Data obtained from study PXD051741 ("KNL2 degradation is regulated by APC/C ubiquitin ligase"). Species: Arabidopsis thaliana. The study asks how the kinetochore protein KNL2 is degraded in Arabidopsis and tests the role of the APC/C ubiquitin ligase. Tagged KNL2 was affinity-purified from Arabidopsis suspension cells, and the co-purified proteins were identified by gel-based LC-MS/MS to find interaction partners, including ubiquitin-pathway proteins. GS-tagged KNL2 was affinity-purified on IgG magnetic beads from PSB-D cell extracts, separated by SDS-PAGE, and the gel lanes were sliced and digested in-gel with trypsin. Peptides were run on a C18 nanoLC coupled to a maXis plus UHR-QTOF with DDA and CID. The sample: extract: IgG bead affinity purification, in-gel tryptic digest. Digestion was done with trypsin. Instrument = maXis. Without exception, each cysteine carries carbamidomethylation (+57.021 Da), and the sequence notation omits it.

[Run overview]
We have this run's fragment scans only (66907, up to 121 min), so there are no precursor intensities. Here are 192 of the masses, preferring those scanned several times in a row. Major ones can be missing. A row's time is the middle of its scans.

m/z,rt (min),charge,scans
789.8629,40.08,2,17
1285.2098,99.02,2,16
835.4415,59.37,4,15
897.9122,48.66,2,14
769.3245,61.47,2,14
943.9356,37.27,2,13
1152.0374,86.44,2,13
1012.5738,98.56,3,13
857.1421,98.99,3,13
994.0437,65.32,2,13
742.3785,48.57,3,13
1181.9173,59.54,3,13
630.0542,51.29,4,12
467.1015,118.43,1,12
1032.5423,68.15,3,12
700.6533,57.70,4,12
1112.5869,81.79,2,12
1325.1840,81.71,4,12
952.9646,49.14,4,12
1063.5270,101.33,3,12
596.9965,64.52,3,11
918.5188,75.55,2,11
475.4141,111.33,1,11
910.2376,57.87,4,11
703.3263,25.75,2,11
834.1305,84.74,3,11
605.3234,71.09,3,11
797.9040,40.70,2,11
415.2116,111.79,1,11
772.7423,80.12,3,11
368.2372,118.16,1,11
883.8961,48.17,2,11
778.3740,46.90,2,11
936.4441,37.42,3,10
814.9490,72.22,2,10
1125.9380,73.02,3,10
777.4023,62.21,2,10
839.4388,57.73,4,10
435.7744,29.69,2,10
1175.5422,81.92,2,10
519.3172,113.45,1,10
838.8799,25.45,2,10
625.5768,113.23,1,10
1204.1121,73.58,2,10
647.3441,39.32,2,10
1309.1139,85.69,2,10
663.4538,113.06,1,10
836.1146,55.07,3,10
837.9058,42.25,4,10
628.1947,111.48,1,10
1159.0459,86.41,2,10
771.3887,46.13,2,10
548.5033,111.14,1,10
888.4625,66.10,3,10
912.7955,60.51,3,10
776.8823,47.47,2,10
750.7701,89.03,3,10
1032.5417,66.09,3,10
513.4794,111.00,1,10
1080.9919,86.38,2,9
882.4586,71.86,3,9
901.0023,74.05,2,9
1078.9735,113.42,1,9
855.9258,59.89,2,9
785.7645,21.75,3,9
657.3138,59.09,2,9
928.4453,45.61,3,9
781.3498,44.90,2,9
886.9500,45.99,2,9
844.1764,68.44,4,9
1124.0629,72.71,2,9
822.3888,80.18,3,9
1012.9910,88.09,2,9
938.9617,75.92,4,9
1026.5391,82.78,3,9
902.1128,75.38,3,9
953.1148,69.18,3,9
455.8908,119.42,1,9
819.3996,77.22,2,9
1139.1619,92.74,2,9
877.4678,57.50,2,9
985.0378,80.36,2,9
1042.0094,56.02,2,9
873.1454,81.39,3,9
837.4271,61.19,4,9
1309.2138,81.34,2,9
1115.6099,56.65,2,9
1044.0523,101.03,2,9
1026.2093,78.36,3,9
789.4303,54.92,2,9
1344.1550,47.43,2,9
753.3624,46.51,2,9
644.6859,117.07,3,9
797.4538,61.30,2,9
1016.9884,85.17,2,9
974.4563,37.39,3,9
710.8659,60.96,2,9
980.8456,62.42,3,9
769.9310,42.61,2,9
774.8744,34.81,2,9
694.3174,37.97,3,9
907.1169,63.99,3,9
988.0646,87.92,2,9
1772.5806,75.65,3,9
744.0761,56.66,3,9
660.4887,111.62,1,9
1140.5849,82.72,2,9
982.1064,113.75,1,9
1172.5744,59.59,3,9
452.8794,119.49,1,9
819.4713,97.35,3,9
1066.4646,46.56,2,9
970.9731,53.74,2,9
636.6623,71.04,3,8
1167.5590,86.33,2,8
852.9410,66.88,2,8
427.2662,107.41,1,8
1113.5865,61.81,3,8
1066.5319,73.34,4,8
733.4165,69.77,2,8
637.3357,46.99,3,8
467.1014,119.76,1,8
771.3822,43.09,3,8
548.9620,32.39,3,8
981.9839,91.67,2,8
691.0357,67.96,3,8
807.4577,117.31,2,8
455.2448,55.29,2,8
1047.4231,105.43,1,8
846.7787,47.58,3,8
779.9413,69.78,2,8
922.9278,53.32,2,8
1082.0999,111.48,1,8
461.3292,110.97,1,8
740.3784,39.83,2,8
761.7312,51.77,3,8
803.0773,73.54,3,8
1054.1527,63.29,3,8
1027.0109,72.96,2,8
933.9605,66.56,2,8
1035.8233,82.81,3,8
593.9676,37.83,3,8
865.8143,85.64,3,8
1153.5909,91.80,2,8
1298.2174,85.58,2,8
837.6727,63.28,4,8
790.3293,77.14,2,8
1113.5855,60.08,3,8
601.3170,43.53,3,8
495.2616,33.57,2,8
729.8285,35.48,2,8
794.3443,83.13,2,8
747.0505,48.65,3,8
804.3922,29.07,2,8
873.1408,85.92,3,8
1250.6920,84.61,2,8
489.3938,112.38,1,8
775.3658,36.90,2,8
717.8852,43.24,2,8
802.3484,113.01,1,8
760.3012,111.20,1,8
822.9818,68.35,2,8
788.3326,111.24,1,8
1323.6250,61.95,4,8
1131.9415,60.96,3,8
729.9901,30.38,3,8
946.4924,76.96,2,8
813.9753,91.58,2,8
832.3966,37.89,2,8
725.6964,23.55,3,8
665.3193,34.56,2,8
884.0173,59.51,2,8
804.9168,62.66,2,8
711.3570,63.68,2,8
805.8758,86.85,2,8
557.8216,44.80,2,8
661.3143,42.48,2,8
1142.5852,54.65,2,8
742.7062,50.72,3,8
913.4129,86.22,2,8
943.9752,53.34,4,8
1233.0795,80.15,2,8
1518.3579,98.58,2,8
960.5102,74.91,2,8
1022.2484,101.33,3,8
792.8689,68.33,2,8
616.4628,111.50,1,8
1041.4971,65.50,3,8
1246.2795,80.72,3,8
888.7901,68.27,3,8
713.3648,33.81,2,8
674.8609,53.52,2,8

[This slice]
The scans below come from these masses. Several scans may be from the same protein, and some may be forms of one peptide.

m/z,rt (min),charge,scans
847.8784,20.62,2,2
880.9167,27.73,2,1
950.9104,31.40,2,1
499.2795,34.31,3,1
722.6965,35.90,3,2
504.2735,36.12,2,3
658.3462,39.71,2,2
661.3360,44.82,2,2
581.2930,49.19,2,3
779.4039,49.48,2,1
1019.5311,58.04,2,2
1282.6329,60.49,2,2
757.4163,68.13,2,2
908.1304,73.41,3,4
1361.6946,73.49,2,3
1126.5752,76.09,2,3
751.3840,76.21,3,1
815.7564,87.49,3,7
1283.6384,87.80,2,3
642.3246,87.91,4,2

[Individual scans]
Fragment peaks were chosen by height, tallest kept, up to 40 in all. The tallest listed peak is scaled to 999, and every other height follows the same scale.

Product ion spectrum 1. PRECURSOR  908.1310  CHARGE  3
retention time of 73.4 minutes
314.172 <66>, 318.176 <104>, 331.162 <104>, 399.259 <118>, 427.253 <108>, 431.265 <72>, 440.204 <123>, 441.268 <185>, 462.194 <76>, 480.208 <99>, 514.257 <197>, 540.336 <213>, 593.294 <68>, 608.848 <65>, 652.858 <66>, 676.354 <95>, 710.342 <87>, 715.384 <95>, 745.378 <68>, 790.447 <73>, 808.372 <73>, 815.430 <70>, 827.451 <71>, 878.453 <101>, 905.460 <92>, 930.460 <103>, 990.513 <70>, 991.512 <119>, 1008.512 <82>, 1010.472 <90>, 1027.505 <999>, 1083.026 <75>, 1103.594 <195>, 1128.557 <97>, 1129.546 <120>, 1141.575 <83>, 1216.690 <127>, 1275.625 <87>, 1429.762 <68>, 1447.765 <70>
Putative IDs: {"VVDLLYDTAIISSGFTPDSPAELGNK": "99%"}
Source protein: Heat shock protein 90-5, chloroplastic (HSP90-5, Q9SIF2)
Assignments: y3 at 318.18, y4 at 431.27, y8 at 815.43, y9 at 930.46, y10 at 1027.51, y10(2+) at 514.26, y11 at 1128.56, y12 at 1275.63, y14(2+) at 710.34, b3 at 314.17, b4 at 427.25, b5 at 540.34, b9 at 990.51, b10 at 1103.59, b11 at 1216.69, b14 at 1447.77, y10-NH3 at 1010.47, y21-H2O(2+) at 1083.03, b14-H2O at 1429.76, a4 at 399.26, internal VDLL at 441.27

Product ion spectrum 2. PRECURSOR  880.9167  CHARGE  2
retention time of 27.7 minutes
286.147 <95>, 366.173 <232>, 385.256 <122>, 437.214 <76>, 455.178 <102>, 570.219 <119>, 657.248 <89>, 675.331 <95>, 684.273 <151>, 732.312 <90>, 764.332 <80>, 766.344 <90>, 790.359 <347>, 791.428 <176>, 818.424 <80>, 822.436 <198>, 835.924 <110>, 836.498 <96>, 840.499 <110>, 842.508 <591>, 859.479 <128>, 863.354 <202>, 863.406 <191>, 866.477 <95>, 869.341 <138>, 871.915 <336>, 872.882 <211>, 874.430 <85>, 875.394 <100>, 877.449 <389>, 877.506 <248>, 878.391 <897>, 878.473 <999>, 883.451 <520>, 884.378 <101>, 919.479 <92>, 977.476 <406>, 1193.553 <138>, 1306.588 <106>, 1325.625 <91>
Putative IDs: {"EHVACSVGTGPVDAAYK": "55%"}
Source protein: 2-isopropylmalate synthase 2, chloroplastic (IPMS2, Q9C550), if the peptide is right
Assignments: b3 at 366.17, b4 at 437.21, b6 at 684.27, y13-H2O at 1306.59, parent-H2O(2+) at 871.92

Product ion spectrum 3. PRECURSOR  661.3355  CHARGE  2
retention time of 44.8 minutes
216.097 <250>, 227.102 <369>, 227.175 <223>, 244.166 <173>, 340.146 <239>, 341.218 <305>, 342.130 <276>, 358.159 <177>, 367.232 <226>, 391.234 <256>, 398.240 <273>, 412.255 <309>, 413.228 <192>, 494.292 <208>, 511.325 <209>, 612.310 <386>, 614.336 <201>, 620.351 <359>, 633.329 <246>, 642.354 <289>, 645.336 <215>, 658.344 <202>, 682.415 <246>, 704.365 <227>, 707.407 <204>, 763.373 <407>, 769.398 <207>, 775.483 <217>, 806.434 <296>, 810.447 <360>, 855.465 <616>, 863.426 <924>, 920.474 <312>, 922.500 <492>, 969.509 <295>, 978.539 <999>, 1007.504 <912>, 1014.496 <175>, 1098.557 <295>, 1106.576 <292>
Putative IDs: {"SQVSNWFINAR": "99%"}
Source protein: BEL1-like homeodomain protein 1 (BLH1, Q9SJ56) (or a close relative)
Assignments: y5 at 620.35, y6 at 806.43, y7 at 920.47, y8 at 1007.50, y9 at 1106.58, b2 at 216.10

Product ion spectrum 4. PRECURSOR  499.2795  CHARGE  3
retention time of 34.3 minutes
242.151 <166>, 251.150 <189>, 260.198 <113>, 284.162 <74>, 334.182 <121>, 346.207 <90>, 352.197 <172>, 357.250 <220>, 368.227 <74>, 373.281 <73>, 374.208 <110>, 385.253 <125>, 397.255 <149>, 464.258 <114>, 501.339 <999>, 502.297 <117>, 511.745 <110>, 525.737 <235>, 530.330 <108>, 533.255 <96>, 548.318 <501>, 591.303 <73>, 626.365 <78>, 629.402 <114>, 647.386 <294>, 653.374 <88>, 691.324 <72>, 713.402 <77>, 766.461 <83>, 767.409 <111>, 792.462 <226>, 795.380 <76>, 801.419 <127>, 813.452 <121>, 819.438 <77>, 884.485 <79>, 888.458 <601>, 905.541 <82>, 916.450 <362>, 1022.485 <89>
Putative IDs: {"IHTFIATSDIHLK": "90%"}
Source protein: 2-isopropylmalate synthase 2, chloroplastic (IPMS2, Q9C550)
Assignments: y2 at 260.20, y3 at 397.26, y7 at 813.45, y8 at 884.49, b2 at 251.15, b3 at 352.20, b3-H2O at 334.18

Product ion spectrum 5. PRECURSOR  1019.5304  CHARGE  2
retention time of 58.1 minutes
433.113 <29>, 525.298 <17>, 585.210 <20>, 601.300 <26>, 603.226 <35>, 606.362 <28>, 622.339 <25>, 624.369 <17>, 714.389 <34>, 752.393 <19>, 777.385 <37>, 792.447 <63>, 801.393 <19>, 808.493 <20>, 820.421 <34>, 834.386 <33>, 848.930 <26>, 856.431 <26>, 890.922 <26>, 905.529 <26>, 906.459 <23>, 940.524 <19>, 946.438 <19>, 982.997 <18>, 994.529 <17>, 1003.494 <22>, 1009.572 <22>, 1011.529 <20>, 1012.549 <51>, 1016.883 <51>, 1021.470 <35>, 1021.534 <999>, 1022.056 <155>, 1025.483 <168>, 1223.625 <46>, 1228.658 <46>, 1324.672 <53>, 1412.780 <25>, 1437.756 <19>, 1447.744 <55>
Putative IDs: {"LLDMQITCGTLGLSTSTVK": "90%"}
Source protein: 2-isopropylmalate synthase 2, chloroplastic (IPMS2, Q9C550)
Assignments: y6 at 622.34, y8 at 792.45, y9 at 905.53, y12 at 1223.63, y13 at 1324.67, y14 at 1437.76, y16(2+) at 848.93, b5 at 601.30, b6 at 714.39

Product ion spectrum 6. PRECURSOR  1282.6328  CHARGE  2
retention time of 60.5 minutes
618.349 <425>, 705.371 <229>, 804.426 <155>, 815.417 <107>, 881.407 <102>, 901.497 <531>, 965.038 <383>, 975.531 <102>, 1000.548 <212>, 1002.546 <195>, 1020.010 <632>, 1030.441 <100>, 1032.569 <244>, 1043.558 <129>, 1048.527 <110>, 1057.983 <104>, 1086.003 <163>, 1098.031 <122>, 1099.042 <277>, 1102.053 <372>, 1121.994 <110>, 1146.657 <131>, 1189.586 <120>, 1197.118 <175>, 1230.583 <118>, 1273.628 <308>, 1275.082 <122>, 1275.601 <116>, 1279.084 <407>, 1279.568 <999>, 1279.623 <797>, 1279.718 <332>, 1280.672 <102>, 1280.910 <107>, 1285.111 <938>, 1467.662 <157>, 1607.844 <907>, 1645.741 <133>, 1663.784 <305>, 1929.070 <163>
Putative IDs: {"TIAETVGNTVDENGYVPVICGLSR": "60%"}
Source protein: 2-isopropylmalate synthase 2, chloroplastic (IPMS2, Q9C550) (or a close relative), if the peptide is right
Assignments: y6 at 705.37, y7 at 804.43, y8 at 901.50, y9 at 1000.55, b12 at 1230.58, b16 at 1663.78, b16-H2O at 1645.74, parent-H2O(2+) at 1273.63

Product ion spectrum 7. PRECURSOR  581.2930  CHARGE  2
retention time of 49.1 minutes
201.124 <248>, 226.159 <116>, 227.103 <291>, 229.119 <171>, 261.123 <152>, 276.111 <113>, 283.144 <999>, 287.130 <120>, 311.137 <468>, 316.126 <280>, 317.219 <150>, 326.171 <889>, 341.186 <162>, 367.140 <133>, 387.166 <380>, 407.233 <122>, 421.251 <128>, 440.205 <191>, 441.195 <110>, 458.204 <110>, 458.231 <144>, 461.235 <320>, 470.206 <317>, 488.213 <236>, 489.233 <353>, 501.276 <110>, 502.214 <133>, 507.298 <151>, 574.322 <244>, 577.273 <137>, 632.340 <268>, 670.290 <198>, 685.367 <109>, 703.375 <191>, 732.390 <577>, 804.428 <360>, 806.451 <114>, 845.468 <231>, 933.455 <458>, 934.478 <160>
Putative IDs: {"DIETAWEAVK": "99%"}
Source protein: 2-isopropylmalate synthase 2, chloroplastic (IPMS2, Q9C550)
Assignments: y3 at 317.22, y5 at 632.34, y6 at 703.38, y7 at 804.43, y8 at 933.46, b2 at 229.12, y6-H2O at 685.37, y8-H2O(2+) at 458.23, b4-H2O at 441.20, a2 at 201.12, internal AWE at 387.17, internal AWEA at 458.20, internal ETAW at 488.21

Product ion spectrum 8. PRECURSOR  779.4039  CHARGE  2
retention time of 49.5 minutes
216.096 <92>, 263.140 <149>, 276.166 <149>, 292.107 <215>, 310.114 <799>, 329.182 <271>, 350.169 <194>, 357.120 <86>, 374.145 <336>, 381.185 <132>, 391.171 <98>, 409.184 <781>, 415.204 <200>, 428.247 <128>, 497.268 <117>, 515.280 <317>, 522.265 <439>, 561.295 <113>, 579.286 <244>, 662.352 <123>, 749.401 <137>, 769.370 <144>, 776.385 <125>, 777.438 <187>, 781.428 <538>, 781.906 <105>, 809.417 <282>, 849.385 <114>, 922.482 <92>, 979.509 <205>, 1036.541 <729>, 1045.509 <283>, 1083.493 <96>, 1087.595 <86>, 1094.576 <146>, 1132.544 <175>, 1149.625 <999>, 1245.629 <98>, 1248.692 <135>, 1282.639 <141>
Putative IDs: {"GDHVLGGLFTGIDTR": "99%"}
Source protein: 2-isopropylmalate synthase 2, chloroplastic (IPMS2, Q9C550) (or a close relative)
Assignments: y2 at 276.17, y5 at 561.30, y6 at 662.35, y7 at 809.42, y8 at 922.48, y9 at 979.51, y10 at 1036.54, y11 at 1149.63, y12 at 1248.69, b3 at 310.11, b4 at 409.18, b5 at 522.27, b6 at 579.29, b8 at 749.40, b13 at 1282.64, b3-H2O at 292.11, b4-H2O at 391.17, a4 at 381.19

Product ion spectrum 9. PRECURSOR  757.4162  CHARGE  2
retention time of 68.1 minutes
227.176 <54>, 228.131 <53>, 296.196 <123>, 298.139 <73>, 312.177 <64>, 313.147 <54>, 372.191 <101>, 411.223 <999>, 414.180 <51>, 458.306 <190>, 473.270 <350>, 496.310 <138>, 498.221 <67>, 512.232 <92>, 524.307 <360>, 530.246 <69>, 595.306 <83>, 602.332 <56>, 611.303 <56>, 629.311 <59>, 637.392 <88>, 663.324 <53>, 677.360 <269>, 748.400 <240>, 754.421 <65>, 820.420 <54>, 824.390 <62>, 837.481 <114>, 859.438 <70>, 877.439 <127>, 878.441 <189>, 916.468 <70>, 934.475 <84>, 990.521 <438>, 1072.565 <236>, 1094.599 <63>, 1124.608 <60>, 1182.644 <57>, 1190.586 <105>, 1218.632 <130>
Putative IDs: {"[Delta:H(2)C(2)]-LGVDIIEAGFPAASK": "90%"}
Source protein: 2-isopropylmalate synthase 2, chloroplastic (IPMS2, Q9C550) (or a close relative)
Assignments: y5 at 473.27, y7 at 677.36, y8 at 748.40, y9 at 877.44, y10 at 990.52, y12 at 1218.63, b3 at 296.20, b4 at 411.22, b5 at 524.31, b6 at 637.39, b8 at 837.48, y6-H2O at 602.33, y9-H2O at 859.44, a5 at 496.31, internal II at 227.18

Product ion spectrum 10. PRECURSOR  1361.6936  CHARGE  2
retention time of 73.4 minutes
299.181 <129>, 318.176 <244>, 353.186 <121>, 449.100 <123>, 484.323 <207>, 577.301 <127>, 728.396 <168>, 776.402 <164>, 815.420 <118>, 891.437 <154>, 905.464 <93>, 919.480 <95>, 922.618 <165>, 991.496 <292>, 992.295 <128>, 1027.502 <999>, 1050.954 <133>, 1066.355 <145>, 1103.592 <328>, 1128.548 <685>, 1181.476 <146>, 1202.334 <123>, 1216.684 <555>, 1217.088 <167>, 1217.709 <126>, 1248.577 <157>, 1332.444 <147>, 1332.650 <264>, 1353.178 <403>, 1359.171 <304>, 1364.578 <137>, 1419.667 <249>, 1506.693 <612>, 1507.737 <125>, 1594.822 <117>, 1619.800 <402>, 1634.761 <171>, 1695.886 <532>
Same neutral mass as scan 1, at another charge and at about the same time. The peaks in common include scan 1's b10, b11, y3, y8, y10 and y11.
Putative IDs: {"VVDLLYDTAIISSGFTPDSPAELGNK": "90%"}
Source protein: Heat shock protein 90-5, chloroplastic (HSP90-5, Q9SIF2)
Assignments: y3 at 318.18, y7 at 728.40, y8 at 815.42, y10 at 1027.50, y11 at 1128.55, y13 at 1332.65, y14 at 1419.67, y15 at 1506.69, y16 at 1619.80, b8 at 919.48, b10 at 1103.59, b11 at 1216.68, b15 at 1594.82, b16 at 1695.89, parent-NH3(2+) at 1353.18

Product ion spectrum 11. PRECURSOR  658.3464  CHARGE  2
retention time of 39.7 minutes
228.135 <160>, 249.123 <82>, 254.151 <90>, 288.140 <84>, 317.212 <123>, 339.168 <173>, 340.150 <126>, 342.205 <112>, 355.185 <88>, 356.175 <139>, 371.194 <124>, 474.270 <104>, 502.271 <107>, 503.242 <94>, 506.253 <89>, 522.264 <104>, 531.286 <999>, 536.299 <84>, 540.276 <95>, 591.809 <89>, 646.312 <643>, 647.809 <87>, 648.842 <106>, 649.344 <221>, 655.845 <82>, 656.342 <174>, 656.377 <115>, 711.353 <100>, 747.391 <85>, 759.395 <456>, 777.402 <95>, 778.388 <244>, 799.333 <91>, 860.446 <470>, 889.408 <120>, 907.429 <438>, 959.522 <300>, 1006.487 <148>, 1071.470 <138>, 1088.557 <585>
Putative IDs: {"QVEVTIN[Deamidated]GIGER": "99%"}
Source protein: 2-isopropylmalate synthase 2, chloroplastic (IPMS2, Q9C550) (or a close relative)
Assignments: y4 at 474.27, y5 at 531.29, y6 at 646.31, y7 at 759.40, y8 at 860.45, y9 at 959.52, y10 at 1088.56, b2 at 228.14, y7-H2O(2+) at 371.19, b3-H2O at 339.17, b3-NH3 at 340.15, b5-NH3 at 540.28, parent-H2O(2+) at 649.34

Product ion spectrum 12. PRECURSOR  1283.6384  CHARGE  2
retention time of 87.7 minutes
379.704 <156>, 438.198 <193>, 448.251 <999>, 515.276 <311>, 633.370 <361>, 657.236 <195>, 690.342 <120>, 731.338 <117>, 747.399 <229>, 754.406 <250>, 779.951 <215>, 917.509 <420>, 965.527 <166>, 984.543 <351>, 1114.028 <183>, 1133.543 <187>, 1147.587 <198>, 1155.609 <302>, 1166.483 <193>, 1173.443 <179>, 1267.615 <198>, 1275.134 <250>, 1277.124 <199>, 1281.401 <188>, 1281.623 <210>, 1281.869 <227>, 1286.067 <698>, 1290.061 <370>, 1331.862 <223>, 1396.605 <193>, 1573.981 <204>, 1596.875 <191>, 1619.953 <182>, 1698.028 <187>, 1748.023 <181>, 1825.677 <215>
Putative IDs: {"EPATLLEYSMNAVTEGIDAIATTR": "60%"}
Source protein: 2-isopropylmalate synthase 2, chloroplastic (IPMS2, Q9C550) (or a close relative), if the peptide is right
Assignments: y4 at 448.25, y7 at 747.40, y9 at 917.51, y11 at 1147.59, b7 at 754.41, parent-NH3(2+) at 1275.13

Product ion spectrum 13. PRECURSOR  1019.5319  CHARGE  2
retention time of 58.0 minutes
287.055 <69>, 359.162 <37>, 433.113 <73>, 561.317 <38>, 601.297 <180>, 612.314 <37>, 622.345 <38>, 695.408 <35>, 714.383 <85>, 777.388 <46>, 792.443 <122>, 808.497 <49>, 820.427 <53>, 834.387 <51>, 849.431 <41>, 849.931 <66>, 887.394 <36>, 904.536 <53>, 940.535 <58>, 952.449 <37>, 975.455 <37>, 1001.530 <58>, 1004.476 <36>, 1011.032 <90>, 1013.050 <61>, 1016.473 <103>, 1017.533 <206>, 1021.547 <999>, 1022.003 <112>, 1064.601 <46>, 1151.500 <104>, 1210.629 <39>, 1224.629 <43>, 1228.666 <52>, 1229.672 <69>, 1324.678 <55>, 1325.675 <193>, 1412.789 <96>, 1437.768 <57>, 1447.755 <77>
The same precursor as scan 5 and at about the same time. Shared peaks include scan 5's b5, b6, y6, y8, y13 and y14.
Putative IDs: {"LLDMQITCGTLGLSTSTVK": "90%"}
Source protein: 2-isopropylmalate synthase 2, chloroplastic (IPMS2, Q9C550)
Assignments: y6 at 622.35, y8 at 792.44, y12(2+) at 612.31, y13 at 1324.68, y14 at 1437.77, b5 at 601.30, b6 at 714.38, b8 at 975.46, parent-NH3(2+) at 1011.03

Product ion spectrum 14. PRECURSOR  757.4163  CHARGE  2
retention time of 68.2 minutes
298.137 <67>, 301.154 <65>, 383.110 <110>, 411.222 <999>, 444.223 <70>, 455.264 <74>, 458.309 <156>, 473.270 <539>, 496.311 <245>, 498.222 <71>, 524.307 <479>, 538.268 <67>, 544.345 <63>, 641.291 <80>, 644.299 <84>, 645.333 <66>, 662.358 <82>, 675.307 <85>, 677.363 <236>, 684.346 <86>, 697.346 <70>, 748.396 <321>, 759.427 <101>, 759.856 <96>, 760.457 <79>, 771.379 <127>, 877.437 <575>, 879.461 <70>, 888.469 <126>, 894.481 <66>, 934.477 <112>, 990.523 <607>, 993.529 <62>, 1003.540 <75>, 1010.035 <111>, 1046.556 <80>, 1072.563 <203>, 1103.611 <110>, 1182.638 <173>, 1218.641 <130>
The same precursor as scan 9 and at about the same time. The peaks in common include scan 9's b4, b5, y5, y7, y8, y9, y10 and y12.
Putative IDs: {"[Delta:H(2)C(2)]-LGVDIIEAGFPAASK": "90%"}
Source protein: 2-isopropylmalate synthase 2, chloroplastic (IPMS2, Q9C550) (or a close relative)
Assignments: y5 at 473.27, y7 at 677.36, y8 at 748.40, y9 at 877.44, y10 at 990.52, y11 at 1103.61, y12 at 1218.64, b4 at 411.22, b5 at 524.31, b9 at 894.48, y5-H2O at 455.26, a5 at 496.31

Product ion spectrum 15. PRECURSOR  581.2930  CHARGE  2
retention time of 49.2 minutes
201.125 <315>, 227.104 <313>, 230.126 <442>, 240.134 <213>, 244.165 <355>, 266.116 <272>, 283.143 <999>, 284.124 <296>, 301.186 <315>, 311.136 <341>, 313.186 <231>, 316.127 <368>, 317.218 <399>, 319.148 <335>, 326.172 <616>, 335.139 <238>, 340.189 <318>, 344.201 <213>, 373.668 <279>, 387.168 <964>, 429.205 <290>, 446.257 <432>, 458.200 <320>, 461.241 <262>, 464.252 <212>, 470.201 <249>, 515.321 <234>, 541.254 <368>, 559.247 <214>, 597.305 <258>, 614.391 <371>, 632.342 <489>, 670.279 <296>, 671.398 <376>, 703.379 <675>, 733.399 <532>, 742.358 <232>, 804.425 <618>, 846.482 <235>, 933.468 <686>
The same precursor as scan 7 and at about the same time. Shared peaks include scan 7's y3, y5, y6, y7 and y8.
Putative IDs: {"DIETAWEAVK": "99%"}
Source protein: 2-isopropylmalate synthase 2, chloroplastic (IPMS2, Q9C550)
Assignments: y3 at 317.22, y4 at 446.26, y5 at 632.34, y6 at 703.38, y7 at 804.43, y8 at 933.47, a2 at 201.13, internal AWE at 387.17, internal AWEA at 458.20

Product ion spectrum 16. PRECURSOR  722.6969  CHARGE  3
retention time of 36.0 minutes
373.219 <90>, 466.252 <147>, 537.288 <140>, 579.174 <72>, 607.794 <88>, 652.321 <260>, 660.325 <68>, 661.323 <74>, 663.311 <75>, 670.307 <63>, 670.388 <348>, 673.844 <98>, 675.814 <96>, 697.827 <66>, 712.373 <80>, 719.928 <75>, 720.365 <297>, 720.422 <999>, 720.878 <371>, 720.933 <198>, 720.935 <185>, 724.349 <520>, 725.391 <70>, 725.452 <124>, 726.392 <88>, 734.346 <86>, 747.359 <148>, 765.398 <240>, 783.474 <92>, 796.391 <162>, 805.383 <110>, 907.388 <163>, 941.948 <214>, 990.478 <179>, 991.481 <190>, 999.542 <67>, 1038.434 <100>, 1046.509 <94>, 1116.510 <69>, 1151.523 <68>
Putative IDs: {"AIVGANAFAHESGIHQDGMLK": "60%"}
Source protein: 2-isopropylmalate synthase 2, chloroplastic (IPMS2, Q9C550) (or a close relative), if the peptide is right
Assignments: y11(2+) at 607.79, y18(2+) at 941.95, y19(2+) at 991.48, b8-H2O at 726.39, b14-NH3(2+) at 661.32
Looks chimeric with: AEASSSEIPSIPTR/2 at m/z 722.87, with y3 at 373.22, y6 at 670.39, y7 at 783.47, y9 at 999.54

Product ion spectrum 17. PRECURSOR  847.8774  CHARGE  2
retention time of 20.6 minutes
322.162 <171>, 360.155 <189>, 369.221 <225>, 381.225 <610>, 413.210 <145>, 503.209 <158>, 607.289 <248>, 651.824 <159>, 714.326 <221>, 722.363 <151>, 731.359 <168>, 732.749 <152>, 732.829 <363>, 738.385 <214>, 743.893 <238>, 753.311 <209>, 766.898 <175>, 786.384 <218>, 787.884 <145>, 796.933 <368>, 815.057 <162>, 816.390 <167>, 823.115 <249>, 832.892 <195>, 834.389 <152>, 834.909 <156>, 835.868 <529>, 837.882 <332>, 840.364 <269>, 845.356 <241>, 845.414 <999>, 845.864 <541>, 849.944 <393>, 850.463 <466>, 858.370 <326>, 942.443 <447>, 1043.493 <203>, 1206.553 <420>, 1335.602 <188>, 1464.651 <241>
Putative IDs: {"MVEEYTGM[Oxidation]QTQPHK": "99%"}
Source protein: 2-isopropylmalate synthase 2, chloroplastic (IPMS2, Q9C550) (or a close relative)
Assignments: y3 at 381.23, y6 at 738.39, y8 at 942.44, y9 at 1043.49, y10 at 1206.55, y11 at 1335.60, y12 at 1464.65, y12(2+) at 732.83, b3 at 360.16, b6 at 753.31

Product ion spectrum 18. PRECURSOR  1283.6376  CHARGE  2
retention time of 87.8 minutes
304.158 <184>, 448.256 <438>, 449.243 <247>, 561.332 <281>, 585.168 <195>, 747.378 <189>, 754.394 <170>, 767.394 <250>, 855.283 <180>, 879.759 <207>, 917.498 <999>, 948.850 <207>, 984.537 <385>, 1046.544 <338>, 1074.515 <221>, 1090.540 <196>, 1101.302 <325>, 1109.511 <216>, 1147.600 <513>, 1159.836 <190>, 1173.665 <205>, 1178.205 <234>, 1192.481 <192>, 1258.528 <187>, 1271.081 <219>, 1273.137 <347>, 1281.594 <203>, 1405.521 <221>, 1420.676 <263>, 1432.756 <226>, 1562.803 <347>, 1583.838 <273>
Putative IDs: {"EPATLLEYSMNAVTEGIDAIATTR": "90%"}
Source protein: 2-isopropylmalate synthase 2, chloroplastic (IPMS2, Q9C550) (or a close relative)
Assignments: y4 at 448.26, y5 at 561.33, y9 at 917.50, y10 at 1046.54, y11 at 1147.60, y15 at 1562.80, b7 at 754.39

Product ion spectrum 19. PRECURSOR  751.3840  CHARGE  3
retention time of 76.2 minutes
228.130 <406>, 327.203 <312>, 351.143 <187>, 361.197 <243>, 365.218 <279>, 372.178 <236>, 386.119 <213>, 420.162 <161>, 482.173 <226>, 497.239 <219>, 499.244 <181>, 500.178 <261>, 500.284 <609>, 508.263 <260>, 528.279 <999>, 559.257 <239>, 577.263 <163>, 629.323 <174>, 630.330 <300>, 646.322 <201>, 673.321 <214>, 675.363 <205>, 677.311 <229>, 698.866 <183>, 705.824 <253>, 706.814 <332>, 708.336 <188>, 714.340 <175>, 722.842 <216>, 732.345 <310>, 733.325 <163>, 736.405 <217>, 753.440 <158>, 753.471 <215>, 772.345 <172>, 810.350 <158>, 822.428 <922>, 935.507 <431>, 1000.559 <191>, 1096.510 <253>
Putative IDs: {"LNELGYVLDDGQLSNLFWR": "90%"}
Source protein: 2-isopropylmalate synthase 2, chloroplastic (IPMS2, Q9C550)
Assignments: y2 at 361.20, y3 at 508.26, y6 at 822.43, y7 at 935.51, b2 at 228.13, b6-NH3 at 673.32

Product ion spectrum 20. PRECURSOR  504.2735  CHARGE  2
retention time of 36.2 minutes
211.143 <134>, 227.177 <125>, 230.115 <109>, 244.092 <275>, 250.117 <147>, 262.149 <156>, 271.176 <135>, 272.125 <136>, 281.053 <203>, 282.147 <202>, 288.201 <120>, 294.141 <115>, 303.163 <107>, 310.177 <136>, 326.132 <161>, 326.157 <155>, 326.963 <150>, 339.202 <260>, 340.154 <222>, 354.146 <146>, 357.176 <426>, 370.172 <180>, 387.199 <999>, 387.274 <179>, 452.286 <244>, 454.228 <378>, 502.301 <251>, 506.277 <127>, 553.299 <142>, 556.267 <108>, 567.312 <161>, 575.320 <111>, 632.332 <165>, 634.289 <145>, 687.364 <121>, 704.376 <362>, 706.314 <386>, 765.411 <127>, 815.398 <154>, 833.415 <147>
Putative IDs: not identified

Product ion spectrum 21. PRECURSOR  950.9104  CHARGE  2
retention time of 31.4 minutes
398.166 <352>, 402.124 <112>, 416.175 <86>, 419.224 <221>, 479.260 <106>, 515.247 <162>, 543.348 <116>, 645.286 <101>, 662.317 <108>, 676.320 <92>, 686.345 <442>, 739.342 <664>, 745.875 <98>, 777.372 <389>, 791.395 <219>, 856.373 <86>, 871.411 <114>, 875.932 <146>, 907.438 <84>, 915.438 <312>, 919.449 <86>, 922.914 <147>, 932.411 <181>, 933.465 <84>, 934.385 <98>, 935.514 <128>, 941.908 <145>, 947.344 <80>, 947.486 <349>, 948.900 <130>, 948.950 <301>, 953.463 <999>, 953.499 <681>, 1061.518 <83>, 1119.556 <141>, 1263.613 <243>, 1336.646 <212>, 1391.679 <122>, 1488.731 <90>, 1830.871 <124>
Putative IDs: {"GDNN[Deamidated]YSSTNAVTGESVER": "50%", "GDN[Deamidated]NYSSTNAVTGESVER": "35%"}
Source protein: 2-isopropylmalate synthase 2, chloroplastic (IPMS2, Q9C550)
Assignments, taking the likeliest candidate: y6 at 676.32, y7 at 777.37, y9 at 947.49, y10 at 1061.52, y13 at 1336.65, b4 at 402.12, y16-NH3(2+) at 856.37, parent-H2O(2+) at 941.91

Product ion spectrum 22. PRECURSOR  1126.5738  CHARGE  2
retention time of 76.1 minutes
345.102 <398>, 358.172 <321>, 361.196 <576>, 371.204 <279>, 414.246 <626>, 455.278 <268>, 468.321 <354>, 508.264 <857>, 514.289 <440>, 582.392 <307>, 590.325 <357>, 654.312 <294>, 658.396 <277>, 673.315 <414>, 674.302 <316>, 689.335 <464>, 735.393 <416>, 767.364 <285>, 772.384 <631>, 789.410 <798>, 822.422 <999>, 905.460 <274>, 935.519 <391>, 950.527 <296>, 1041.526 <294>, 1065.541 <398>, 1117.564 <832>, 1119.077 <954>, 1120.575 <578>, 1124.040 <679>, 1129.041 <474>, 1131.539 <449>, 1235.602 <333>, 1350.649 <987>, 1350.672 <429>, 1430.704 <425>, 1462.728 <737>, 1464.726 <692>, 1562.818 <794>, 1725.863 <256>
The same neutral mass as scan 19, at another charge and at about the same time. The peaks in common include that scan's y2, y3, y6 and y7.
Putative IDs: {"LNELGYVLDDGQLSNLFWR": "99%"}
Source protein: 2-isopropylmalate synthase 2, chloroplastic (IPMS2, Q9C550)
Assignments: y2 at 361.20, y3 at 508.26, y5 at 735.39, y6 at 822.42, y7 at 935.52, y9 at 1120.58, y10 at 1235.60, y11 at 1350.65, y13 at 1562.82, y14 at 1725.86, b7 at 789.41, b13 at 1430.70, b6-NH3 at 673.32, b7-NH3 at 772.38, parent-H2O(2+) at 1117.56

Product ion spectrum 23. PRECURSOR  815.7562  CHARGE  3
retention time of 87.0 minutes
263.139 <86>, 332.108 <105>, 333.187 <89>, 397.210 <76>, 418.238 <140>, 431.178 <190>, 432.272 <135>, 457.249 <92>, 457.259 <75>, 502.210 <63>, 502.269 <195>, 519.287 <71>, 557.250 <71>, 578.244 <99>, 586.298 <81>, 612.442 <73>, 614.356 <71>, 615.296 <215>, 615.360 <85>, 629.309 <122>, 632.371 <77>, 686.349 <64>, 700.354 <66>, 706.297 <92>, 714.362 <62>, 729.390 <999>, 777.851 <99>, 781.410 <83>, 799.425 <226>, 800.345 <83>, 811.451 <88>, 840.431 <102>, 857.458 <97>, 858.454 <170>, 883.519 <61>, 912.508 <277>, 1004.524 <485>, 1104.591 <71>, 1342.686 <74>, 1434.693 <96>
Putative IDs: {"VTDADIIALVSDEVFQPEAVWK": "45%", "VTDADLIALVSDEVFQPEAVWK": "45%"}
Source protein: 2-isopropylmalate synthase 2, chloroplastic (IPMS2, Q9C550) (or a close relative)
Assignments, taking the likeliest candidate: y2 at 333.19, y6 at 729.39, y7 at 857.46, y8 at 1004.52, y12 at 1434.69, b5 at 502.21, b6 at 615.30, b8 at 799.43, b9 at 912.51, b13 at 1342.69, y7-NH3 at 840.43, b8-H2O at 781.41, internal SDE at 332.11, internal PEAV at 397.21, internal VSDE at 431.18

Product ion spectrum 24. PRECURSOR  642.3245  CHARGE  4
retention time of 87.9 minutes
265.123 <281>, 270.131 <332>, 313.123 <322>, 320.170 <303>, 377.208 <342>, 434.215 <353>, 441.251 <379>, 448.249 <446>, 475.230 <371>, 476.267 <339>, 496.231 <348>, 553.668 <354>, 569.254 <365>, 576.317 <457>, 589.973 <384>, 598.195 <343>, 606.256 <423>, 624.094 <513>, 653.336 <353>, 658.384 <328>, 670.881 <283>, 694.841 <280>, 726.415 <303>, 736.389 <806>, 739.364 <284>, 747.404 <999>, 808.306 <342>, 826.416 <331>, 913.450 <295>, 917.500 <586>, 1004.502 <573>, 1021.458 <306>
Putative IDs: {"EPATLLEYSMNAVTEGIDAIATTR": "60%"}
Source protein: 2-isopropylmalate synthase 2, chloroplastic (IPMS2, Q9C550) (or a close relative), if the peptide is right
Assignments: y3 at 377.21, y4 at 448.25, y7 at 747.40, y9 at 917.50, b9 at 1004.50, b7-H2O at 736.39

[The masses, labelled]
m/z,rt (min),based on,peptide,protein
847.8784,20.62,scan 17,MVEEYTGM[Oxidation]QTQPHK,IPMS2 (or a close relative)
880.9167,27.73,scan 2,EHVACSVGTGPVDAAYK (uncertain),"IPMS2, if the peptide is right"
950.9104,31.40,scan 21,GDNN[Deamidated]YSSTNAVTGESVER (site uncertain),IPMS2
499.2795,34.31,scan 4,IHTFIATSDIHLK,IPMS2
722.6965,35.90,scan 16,AIVGANAFAHESGIHQDGMLK (uncertain),"IPMS2 (or a close relative), if the peptide is right"
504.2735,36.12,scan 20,no label,-
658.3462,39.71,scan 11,QVEVTIN[Deamidated]GIGER,IPMS2 (or a close relative)
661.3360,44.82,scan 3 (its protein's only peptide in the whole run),SQVSNWFINAR,BLH1 (or a close relative) (rests on one peptide)
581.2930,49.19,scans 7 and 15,DIETAWEAVK,IPMS2
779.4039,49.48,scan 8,GDHVLGGLFTGIDTR,IPMS2 (or a close relative)
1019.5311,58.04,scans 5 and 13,LLDMQITCGTLGLSTSTVK,IPMS2
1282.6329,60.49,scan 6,TIAETVGNTVDENGYVPVICGLSR (uncertain),"IPMS2 (or a close relative), if the peptide is right"
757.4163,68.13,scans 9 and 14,[Delta:H(2)C(2)]-LGVDIIEAGFPAASK,IPMS2 (or a close relative)
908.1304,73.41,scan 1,VVDLLYDTAIISSGFTPDSPAELGNK,HSP90-5
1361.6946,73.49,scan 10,VVDLLYDTAIISSGFTPDSPAELGNK,HSP90-5
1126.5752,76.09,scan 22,LNELGYVLDDGQLSNLFWR,IPMS2
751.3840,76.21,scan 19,LNELGYVLDDGQLSNLFWR,IPMS2
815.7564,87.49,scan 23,VTDADIIALVSDEVFQPEAVWK (I or L uncertain),IPMS2 (or a close relative)
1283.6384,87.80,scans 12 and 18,EPATLLEYSMNAVTEGIDAIATTR,IPMS2 (or a close relative)
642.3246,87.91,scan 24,EPATLLEYSMNAVTEGIDAIATTR (uncertain),"IPMS2 (or a close relative), if the peptide is right"

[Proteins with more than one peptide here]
- Scans 4, 5, 7, 8, 9, 11, 13, 14, 15, 17, 18, 19, 21, 22 and 23: 11 peptides of 2-isopropylmalate synthase 2, chloroplastic (IPMS2, Q9C550). These scans cover residues 120-134, 170-179, 186-198, 315-326, 343-357, 365-378, 437-455, 466-506, 538-561 and 566-583 of its 631 residues. 6 of the peptides could also come from a close relative. Scans 2, 6, 12, 16 and 24 may belong here too.